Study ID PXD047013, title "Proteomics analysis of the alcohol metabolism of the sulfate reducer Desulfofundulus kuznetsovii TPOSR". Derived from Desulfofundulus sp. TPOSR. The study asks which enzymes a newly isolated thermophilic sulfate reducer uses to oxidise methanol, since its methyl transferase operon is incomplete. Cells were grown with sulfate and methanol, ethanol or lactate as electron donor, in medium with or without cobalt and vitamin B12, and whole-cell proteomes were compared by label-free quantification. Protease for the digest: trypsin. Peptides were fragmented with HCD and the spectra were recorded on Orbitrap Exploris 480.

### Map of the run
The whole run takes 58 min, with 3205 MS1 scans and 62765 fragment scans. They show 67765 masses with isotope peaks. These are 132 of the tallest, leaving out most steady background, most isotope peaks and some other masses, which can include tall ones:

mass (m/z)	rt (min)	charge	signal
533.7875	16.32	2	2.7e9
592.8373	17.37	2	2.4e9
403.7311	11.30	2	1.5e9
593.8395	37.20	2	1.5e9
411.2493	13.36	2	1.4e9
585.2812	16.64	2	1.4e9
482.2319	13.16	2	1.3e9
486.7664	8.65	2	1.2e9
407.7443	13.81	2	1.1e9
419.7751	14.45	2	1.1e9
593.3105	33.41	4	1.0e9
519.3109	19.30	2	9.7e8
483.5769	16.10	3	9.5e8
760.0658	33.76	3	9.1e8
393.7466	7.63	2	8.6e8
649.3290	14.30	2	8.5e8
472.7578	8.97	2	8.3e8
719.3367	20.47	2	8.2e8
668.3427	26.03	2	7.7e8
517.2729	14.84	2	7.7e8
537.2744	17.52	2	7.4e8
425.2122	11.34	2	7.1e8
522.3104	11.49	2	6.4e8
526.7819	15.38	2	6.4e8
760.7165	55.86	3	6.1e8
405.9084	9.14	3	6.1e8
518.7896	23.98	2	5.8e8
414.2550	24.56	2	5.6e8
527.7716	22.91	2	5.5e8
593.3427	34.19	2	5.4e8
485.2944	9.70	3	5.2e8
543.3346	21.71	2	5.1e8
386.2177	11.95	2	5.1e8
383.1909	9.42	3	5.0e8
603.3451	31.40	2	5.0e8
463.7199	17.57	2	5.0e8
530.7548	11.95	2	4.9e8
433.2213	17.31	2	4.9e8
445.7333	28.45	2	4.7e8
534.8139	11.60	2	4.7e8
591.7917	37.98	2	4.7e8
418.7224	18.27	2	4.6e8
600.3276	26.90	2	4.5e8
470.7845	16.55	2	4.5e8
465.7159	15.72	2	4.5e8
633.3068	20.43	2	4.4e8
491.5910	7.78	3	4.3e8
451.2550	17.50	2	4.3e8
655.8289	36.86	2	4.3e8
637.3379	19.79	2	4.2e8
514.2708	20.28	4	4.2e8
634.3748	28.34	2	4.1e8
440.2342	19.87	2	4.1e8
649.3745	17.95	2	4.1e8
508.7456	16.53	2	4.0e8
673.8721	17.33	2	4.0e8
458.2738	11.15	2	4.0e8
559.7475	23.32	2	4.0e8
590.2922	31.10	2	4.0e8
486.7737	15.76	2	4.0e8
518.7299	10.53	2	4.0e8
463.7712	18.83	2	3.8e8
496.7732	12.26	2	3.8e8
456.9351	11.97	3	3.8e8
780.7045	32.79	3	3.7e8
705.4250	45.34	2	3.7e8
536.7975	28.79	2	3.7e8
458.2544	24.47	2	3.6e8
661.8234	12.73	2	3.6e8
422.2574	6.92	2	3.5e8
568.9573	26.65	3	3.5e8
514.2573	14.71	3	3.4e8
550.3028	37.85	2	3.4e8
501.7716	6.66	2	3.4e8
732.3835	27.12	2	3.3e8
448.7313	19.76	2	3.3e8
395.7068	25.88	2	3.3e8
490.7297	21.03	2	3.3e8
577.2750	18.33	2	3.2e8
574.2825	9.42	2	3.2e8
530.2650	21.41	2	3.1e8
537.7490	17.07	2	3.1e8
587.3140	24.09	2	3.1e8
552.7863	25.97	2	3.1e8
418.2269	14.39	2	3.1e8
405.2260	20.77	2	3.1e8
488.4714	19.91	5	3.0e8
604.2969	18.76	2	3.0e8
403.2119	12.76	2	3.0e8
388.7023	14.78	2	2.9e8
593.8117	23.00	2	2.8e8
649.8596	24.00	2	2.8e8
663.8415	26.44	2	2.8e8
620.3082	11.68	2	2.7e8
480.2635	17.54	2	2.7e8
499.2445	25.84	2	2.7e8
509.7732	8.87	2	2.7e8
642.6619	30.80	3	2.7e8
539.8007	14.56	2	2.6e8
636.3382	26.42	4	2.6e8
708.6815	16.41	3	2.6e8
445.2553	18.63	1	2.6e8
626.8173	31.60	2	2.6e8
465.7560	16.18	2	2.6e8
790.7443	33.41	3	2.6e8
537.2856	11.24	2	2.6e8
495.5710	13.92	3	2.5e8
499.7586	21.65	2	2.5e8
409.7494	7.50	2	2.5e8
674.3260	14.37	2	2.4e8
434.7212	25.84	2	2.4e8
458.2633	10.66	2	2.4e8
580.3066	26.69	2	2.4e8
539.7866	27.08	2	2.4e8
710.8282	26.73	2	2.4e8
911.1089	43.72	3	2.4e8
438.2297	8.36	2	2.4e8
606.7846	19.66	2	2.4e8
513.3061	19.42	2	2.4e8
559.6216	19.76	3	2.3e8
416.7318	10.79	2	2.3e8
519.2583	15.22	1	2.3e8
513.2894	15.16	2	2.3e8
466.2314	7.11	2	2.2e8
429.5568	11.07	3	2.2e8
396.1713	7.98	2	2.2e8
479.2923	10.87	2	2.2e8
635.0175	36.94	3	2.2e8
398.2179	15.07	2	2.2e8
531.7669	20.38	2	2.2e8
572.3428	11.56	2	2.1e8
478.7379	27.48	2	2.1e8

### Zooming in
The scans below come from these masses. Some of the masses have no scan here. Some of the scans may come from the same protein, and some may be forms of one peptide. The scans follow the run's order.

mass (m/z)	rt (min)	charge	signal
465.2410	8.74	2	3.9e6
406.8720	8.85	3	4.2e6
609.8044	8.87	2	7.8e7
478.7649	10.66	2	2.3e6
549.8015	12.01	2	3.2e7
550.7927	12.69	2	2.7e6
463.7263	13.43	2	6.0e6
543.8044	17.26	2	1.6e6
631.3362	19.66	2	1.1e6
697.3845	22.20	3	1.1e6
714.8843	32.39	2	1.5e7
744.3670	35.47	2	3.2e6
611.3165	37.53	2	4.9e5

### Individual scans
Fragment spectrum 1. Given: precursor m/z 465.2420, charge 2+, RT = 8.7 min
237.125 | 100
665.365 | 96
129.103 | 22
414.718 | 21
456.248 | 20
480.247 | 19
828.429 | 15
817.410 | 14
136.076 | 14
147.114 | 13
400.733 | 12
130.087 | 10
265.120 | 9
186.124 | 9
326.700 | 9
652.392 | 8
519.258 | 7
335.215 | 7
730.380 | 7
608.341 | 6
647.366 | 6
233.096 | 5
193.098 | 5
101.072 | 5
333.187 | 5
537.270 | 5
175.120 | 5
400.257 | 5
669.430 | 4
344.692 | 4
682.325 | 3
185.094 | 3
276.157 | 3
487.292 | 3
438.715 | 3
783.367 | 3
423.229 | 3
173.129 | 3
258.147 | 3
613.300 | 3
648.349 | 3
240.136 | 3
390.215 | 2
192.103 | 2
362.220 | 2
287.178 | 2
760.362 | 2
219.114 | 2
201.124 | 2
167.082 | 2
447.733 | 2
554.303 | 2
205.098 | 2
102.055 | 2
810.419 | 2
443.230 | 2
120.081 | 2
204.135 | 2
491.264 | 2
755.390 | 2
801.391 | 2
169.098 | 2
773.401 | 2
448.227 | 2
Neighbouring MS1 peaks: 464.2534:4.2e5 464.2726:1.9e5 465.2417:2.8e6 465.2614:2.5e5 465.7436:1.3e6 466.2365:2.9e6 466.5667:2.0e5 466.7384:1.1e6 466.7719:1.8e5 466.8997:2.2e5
Ranking:
* TYGKGFEK [99%]
Protein: Heterodisulfide reductase subunit A (SAMN02745219_00967, A0A1M6DM15, Desulfofundulus thermosubterraneus)
Annotation:
102.06 imm. E
120.08 imm. F
129.10 y1-H2O
130.09 y1-NH3
136.08 imm. Y
147.11 y1
186.12 internal-GK
205.10 internal-GF
237.13 a2
258.15 y2-H2O
265.12 b2
276.16 y2
333.19 y6++
390.22 internal-GKGF
414.72 y7++
423.23 y3
480.25 y4
608.34 y5
665.37 y6
783.37 b7
810.42 y7-H2O
828.43 y7

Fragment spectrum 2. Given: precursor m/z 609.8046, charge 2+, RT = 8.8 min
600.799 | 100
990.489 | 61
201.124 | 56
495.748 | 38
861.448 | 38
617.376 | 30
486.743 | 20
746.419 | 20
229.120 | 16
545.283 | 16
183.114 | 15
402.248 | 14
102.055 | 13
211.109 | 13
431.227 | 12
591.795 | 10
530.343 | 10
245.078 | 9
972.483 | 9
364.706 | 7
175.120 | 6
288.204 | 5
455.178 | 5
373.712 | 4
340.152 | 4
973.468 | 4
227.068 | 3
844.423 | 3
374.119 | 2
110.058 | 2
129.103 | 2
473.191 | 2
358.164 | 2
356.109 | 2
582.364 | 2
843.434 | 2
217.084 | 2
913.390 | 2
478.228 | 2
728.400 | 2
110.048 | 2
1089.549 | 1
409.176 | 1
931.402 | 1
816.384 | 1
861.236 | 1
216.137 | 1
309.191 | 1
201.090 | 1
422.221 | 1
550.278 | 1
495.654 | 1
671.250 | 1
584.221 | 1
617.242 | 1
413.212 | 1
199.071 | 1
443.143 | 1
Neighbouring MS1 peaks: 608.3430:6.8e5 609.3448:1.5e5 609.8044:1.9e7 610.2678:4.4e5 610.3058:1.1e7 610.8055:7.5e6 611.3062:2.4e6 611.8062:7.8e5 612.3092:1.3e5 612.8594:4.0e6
Ranking:
* EVEDESKNLR [99%]
Protein: Heterodisulfide reductase subunit A (SAMN02745219_00967, A0A1M6DM15, Desulfofundulus thermosubterraneus)
Annotation:
102.06 a1
175.12 y1
199.07 internal-ES-H2O
201.12 a2
211.11 b2-H2O
216.14 internal-SK
217.08 internal-ES
227.07 internal-ED-H2O
229.12 b2
245.08 internal-ED
288.20 y2
309.19 y5++
340.15 b3-H2O
356.11 internal-EDE-H2O
358.16 b3
364.71 y6-H2O++
373.71 y6++
374.12 internal-EDE
402.25 y3
422.22 y7-H2O++
431.23 y7++
455.18 b4-H2O
473.19 b4
486.74 y8-H2O++
495.75 y8++
530.34 y4
545.28 y9++
584.22 b5-H2O
600.80 precursor-H2O++
617.38 y5
671.25 b6-H2O
746.42 y6
843.43 y7-H2O
844.42 y7-NH3
861.45 y7
913.39 b8-H2O
931.40 b8
972.48 y8-H2O
973.47 y8-NH3
990.49 y8
1089.55 y9

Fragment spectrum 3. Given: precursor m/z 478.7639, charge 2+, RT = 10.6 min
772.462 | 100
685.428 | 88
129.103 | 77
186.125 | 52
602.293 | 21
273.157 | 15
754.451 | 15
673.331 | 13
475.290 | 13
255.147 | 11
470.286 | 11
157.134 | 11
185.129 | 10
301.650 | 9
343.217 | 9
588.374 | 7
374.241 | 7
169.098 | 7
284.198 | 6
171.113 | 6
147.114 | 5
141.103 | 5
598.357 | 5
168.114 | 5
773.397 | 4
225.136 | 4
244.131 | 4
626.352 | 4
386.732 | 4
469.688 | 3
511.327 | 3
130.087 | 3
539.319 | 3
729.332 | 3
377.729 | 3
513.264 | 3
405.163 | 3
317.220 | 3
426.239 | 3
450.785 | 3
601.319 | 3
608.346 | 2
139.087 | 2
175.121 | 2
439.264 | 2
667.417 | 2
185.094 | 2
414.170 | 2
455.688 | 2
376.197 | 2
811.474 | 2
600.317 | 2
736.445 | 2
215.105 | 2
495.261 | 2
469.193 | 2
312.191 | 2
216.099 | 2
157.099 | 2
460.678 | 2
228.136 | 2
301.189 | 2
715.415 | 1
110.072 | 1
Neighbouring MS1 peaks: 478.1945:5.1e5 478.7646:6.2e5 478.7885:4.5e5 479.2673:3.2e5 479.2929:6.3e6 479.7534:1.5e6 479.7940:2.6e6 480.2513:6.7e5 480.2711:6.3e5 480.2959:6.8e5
Ranking:
* AIVAPESNR [55%]
Protein: Heterodisulfide reductase subunit A (SAMN02745219_00967, A0A1M6DM15, Desulfofundulus thermosubterraneus), if the peptide is right
Annotation:
157.13 a2
175.12 y1
185.13 b2
284.20 b3
301.65 y5++
376.20 y3
602.29 y5
673.33 y6

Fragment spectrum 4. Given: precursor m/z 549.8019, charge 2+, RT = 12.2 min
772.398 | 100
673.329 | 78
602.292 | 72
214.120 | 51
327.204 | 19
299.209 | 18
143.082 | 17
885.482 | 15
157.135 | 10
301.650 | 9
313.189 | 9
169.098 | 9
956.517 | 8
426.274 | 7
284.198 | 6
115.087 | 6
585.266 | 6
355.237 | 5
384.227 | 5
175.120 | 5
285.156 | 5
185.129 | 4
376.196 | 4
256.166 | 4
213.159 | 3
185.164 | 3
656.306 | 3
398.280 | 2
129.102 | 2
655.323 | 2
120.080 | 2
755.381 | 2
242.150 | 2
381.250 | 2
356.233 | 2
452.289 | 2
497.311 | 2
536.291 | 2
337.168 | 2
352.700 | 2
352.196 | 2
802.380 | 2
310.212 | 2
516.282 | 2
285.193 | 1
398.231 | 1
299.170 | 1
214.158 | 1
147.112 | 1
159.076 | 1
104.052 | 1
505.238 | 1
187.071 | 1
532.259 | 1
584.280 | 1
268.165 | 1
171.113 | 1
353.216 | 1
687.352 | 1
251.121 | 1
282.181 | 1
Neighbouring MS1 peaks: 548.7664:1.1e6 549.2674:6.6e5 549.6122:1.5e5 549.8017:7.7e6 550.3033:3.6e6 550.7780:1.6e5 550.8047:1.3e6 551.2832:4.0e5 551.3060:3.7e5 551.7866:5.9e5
Ranking:
* AAAIVAPESNR [99%]
Protein: Heterodisulfide reductase subunit A (SAMN02745219_00967, A0A1M6DM15, Desulfofundulus thermosubterraneus)
Annotation:
115.09 a2
143.08 b2
157.14 internal-AI-CO
169.10 internal-AP
171.11 internal-VA
175.12 y1
185.13 internal-AI
185.16 internal-IV-CO
213.16 internal-IV
214.12 b3
256.17 internal-AAI
268.17 internal-VAP
284.20 internal-AIV
299.21 a4
301.65 y5++
327.20 b4
337.17 y6++
355.24 internal-AAIV
376.20 y3
381.25 internal-IVAP
398.28 a5
426.27 b5
497.31 b6
505.24 y4
584.28 y5-H2O
585.27 y5-NH3
602.29 y5
655.32 y6-H2O
656.31 y6-NH3
673.33 y6
772.40 y7
885.48 y8
956.52 y9

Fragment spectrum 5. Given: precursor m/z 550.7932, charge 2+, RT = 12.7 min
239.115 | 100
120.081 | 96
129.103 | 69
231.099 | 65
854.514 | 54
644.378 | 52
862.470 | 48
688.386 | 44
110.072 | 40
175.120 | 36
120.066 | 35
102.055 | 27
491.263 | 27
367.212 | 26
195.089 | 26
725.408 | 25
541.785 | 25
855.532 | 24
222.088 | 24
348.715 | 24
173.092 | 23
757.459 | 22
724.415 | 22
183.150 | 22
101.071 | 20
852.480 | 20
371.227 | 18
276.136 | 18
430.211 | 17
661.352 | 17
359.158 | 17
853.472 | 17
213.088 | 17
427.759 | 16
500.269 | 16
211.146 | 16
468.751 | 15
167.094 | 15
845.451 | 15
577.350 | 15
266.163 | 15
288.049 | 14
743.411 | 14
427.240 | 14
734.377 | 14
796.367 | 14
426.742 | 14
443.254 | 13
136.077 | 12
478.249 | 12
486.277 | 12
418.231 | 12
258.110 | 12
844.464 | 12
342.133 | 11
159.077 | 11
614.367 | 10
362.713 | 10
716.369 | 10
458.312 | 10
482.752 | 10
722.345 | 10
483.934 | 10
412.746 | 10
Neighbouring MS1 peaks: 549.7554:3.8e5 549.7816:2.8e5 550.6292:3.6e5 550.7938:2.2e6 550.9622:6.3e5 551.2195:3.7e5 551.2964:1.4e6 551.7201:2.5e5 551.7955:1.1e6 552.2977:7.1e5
Ranking:
* THKPLFQET [99%]
Protein: Heterodisulfide reductase subunit A (SAMN02745219_00967, A0A1M6DM15, Desulfofundulus thermosubterraneus)
Annotation:
101.07 imm. Q
102.06 y1-H2O
110.07 imm. H
120.07 y1
120.08 imm. F
183.15 internal-PL-CO
211.15 internal-PL
231.10 y2-H2O
239.12 b2
258.11 internal-QE
266.16 internal-HK
276.14 internal-FQ
359.16 y3-H2O
362.71 b6++
367.21 b3
418.23 b7-NH3++
426.74 b7++
427.24 b7++ 13C
482.75 b8-NH3++
486.28 internal-PLFQ
491.26 b8++
500.27 y8++
541.79 precursor-H2O++
577.35 b5
716.37 y6-H2O
724.42 b6
734.38 y6
844.46 y7-H2O
845.45 y7-NH3
852.48 b7
862.47 y7

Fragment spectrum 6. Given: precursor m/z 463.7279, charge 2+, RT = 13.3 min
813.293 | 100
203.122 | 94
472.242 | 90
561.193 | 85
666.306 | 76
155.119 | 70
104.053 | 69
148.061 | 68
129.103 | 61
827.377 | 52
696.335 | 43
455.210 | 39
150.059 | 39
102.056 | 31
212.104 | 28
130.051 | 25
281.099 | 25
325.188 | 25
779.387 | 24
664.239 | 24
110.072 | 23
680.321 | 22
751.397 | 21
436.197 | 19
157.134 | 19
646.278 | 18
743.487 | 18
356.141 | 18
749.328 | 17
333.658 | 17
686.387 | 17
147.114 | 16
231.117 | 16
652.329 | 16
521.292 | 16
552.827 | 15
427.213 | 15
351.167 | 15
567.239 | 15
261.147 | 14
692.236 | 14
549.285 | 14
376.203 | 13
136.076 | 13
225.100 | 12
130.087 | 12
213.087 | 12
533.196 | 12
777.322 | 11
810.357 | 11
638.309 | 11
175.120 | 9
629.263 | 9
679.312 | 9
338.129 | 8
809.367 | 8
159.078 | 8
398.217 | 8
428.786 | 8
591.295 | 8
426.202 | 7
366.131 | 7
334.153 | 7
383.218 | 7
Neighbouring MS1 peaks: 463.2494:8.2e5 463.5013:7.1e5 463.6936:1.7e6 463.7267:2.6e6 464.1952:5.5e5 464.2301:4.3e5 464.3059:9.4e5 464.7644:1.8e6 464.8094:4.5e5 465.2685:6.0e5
Ranking:
* VMSHPNIE [95%]
Protein: Heterodisulfide reductase subunit A (SAMN02745219_00967, A0A1M6DM15, Desulfofundulus thermosubterraneus)
Annotation:
102.06 imm. E
104.05 imm. M
110.07 imm. H
130.05 y1-H2O
148.06 y1
203.12 a2
212.10 internal-PN
225.10 internal-SH
231.12 b2
261.15 y2
325.19 internal-PNI
333.66 b6++
338.13 internal-MSH-H2O
356.14 internal-MSH
427.21 a4
436.20 internal-SHPN
455.21 b4
472.24 y4
591.30 y5-H2O
638.31 a6
666.31 b6
679.31 y6-NH3
696.34 y6
751.40 a7
779.39 b7
809.37 y7-H2O
810.36 y7-NH3
827.38 y7

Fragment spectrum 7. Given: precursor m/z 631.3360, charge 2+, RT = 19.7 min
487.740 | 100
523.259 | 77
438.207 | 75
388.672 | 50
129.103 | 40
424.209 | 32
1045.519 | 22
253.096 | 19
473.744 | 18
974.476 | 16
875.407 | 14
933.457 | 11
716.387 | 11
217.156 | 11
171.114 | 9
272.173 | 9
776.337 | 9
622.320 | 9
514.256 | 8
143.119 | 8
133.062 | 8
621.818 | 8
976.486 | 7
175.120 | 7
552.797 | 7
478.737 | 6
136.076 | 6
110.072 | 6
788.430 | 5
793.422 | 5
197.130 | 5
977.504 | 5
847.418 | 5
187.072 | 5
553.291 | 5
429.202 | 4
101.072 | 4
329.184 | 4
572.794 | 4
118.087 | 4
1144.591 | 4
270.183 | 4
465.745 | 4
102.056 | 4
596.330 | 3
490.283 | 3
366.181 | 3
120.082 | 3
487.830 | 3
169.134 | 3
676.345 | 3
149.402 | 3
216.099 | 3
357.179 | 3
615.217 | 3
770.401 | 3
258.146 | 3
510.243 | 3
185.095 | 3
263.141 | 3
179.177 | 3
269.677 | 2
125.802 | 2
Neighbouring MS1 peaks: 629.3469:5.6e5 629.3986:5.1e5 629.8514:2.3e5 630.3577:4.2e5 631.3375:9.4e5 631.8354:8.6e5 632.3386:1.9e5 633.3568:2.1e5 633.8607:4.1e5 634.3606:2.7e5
Ranking:
* DHLESHGVVAVV [98%]
Protein: Heterodisulfide reductase subunit A (SAMN02745219_00967, A0A1M6DM15, Desulfofundulus thermosubterraneus)
Annotation:
102.06 imm. E
110.07 imm. H
118.09 y1
143.12 internal-VA-CO
171.11 internal-VA
217.16 y2
253.10 b2
270.18 y3-H2O
366.18 b3
388.67 b7++
429.20 b8-H2O++
438.21 b8++
478.74 b9-H2O++
487.74 b9++
514.26 b10-H2O++
523.26 b10++
572.79 b11++
622.32 precursor-H2O++
776.34 b7
875.41 b8
974.48 b9
1045.52 b10
1144.59 b11

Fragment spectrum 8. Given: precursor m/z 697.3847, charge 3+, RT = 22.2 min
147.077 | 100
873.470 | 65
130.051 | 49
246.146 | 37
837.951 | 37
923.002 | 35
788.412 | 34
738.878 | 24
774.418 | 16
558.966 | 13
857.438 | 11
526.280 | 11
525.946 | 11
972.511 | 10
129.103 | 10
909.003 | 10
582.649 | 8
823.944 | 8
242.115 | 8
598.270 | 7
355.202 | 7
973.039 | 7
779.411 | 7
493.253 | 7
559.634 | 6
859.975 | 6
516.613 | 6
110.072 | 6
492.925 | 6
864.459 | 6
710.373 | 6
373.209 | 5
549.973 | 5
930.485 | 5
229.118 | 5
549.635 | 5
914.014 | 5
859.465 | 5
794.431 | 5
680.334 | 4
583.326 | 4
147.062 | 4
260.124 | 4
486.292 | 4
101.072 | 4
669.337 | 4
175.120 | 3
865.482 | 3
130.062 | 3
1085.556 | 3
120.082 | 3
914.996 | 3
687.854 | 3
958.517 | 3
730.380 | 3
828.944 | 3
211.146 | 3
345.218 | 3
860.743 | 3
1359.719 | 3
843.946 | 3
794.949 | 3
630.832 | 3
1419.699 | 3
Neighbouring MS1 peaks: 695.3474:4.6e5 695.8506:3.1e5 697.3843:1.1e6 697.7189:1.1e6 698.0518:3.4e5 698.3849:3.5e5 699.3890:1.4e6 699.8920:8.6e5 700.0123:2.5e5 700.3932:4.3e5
Ranking:
* ASTILSKDHLESHGVVAVVQ [99%]
Protein: Heterodisulfide reductase subunit A (SAMN02745219_00967, A0A1M6DM15, Desulfofundulus thermosubterraneus)
Annotation:
101.07 imm. Q
110.07 imm. H
130.05 y1-NH3
147.08 y1
229.12 y2-NH3
242.12 b3-H2O
246.15 y2
260.12 b3
345.22 y3
355.20 b4-H2O
373.21 b4
486.29 b5
710.37 b13++
738.88 b14++
779.41 b15-H2O++
788.41 b15++
828.94 b16-H2O++
837.95 b16++
859.47 y16++
864.46 b17-H2O++
873.47 b17++
923.00 b18++
1419.70 b13

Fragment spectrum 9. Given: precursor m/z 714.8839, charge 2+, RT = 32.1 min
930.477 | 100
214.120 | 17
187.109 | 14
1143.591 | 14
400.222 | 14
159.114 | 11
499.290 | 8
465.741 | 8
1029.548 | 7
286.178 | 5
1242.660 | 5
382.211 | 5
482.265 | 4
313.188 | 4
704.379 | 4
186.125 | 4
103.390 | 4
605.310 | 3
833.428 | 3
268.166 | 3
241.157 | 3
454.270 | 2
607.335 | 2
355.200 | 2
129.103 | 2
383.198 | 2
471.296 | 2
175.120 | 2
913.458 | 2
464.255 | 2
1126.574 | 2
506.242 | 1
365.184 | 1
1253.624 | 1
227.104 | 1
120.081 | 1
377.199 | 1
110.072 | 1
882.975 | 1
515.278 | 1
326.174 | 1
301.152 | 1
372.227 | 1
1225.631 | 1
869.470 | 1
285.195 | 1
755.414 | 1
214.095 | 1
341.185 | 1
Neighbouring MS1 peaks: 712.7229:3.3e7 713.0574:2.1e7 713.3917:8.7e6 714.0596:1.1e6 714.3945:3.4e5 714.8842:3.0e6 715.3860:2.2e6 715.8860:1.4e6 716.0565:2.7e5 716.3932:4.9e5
Ranking:
* SVVNVPEVVEMAR [99%]
Protein: Heterodisulfide reductase subunit A (SAMN02745219_00967, A0A1M6DM15, Desulfofundulus thermosubterraneus)
Annotation:
159.11 a2
175.12 y1
186.13 internal-VN-CO
187.11 b2
214.12 internal-VN
227.10 internal-PE
268.17 b3-H2O
286.18 b3
313.19 internal-VVN
326.17 internal-VPE
372.23 a4
377.20 y3
382.21 b4-H2O
383.20 b4-NH3
400.22 b4
465.74 y8++
471.30 a5
482.27 b5-NH3
499.29 b5
506.24 y4
515.28 y9++
605.31 y5
704.38 y6
833.43 y7
913.46 y8-NH3
930.48 y8
1029.55 y9
1143.59 y10
1225.63 y11-NH3
1242.66 y11

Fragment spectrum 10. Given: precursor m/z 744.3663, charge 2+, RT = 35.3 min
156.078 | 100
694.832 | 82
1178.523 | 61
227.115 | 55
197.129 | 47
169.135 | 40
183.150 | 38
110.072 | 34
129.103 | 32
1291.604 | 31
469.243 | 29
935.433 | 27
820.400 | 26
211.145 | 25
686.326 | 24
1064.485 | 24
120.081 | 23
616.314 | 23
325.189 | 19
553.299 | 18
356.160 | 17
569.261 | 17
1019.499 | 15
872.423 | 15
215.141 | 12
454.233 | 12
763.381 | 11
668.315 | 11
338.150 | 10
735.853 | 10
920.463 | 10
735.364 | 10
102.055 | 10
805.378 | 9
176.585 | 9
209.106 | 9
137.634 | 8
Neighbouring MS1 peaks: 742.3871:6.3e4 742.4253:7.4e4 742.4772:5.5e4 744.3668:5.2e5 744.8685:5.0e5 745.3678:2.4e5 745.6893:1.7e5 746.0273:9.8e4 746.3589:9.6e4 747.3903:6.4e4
Ranking:
* VPLNEDGFFLEAH [99%]
Protein: Heterodisulfide reductase subunit A (SAMN02745219_00967, A0A1M6DM15, Desulfofundulus thermosubterraneus)
Annotation:
102.06 imm. E
110.07 imm. H
120.08 imm. F
156.08 y1
169.14 a2
183.15 internal-PL-CO
197.13 b2
209.11 y2-H2O
211.15 internal-PL
227.12 y2
325.19 internal-PLN
338.15 y3-H2O
356.16 y3
454.23 internal-PLNE
469.24 y4
553.30 b5
569.26 internal-PLNED
616.31 y5
686.33 y12-NH3++
694.83 y12++
735.36 precursor-H2O++
735.85 precursor-NH3++
763.38 y6
820.40 y7
872.42 b8
935.43 y8
1019.50 b9
1064.49 y9
1178.52 y10
1291.60 y11

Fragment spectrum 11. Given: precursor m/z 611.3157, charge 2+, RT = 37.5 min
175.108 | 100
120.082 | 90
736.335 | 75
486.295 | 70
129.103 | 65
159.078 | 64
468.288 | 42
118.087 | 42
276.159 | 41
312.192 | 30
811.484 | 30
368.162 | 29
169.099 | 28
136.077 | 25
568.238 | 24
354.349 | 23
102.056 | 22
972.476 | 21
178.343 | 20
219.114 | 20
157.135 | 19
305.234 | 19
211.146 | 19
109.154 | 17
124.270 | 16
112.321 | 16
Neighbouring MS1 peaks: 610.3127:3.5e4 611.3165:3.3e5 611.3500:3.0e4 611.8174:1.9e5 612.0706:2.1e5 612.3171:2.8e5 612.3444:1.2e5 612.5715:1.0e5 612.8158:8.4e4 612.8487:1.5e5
Ranking:
* YGFAEPAPLTGV [99%]
Protein: Heterodisulfide reductase subunit A (SAMN02745219_00967, A0A1M6DM15, Desulfofundulus thermosubterraneus)
Annotation:
102.06 imm. E
118.09 y1
120.08 imm. F
136.08 imm. Y
159.08 internal-TG
169.10 internal-PA
175.11 y2
211.15 internal-PL
219.11 internal-FA
276.16 y3
312.19 internal-PLT
368.16 b3
468.29 y5-H2O
486.30 y5
568.24 b5
736.34 b7

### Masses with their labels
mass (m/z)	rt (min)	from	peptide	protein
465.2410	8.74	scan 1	TYGKGFEK	Heterodisulfide reductase subunit A (A0A1M6DM15)
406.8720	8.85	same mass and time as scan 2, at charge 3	EVEDESKNLR	Heterodisulfide reductase subunit A (A0A1M6DM15)
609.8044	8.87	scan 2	EVEDESKNLR	Heterodisulfide reductase subunit A (A0A1M6DM15)
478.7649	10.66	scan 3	AIVAPESNR (uncertain)	Heterodisulfide reductase subunit A (A0A1M6DM15), if the peptide is right
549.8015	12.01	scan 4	AAAIVAPESNR	Heterodisulfide reductase subunit A (A0A1M6DM15)
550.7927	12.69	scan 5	THKPLFQET	Heterodisulfide reductase subunit A (A0A1M6DM15)
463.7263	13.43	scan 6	VMSHPNIE	Heterodisulfide reductase subunit A (A0A1M6DM15)
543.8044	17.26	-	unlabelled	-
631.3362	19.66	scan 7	DHLESHGVVAVV	Heterodisulfide reductase subunit A (A0A1M6DM15)
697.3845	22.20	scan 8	ASTILSKDHLESHGVVAVVQ	Heterodisulfide reductase subunit A (A0A1M6DM15)
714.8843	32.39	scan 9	SVVNVPEVVEMAR	Heterodisulfide reductase subunit A (A0A1M6DM15)
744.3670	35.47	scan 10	VPLNEDGFFLEAH	Heterodisulfide reductase subunit A (A0A1M6DM15)
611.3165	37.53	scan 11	YGFAEPAPLTGV	Heterodisulfide reductase subunit A (A0A1M6DM15)

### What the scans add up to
- Scans 1, 2, 4, 5, 6, 7, 8, 9, 10 and 11: 10 peptides of Heterodisulfide reductase subunit A (SAMN02745219_00967, A0A1M6DM15, Desulfofundulus thermosubterraneus). These scans cover residues 286-293, 316-325, 369-380, 456-468, 512-520, 642-649, 834-844, 852-864 and 903-922 of its 991 residues. Scan 3 may belong here too.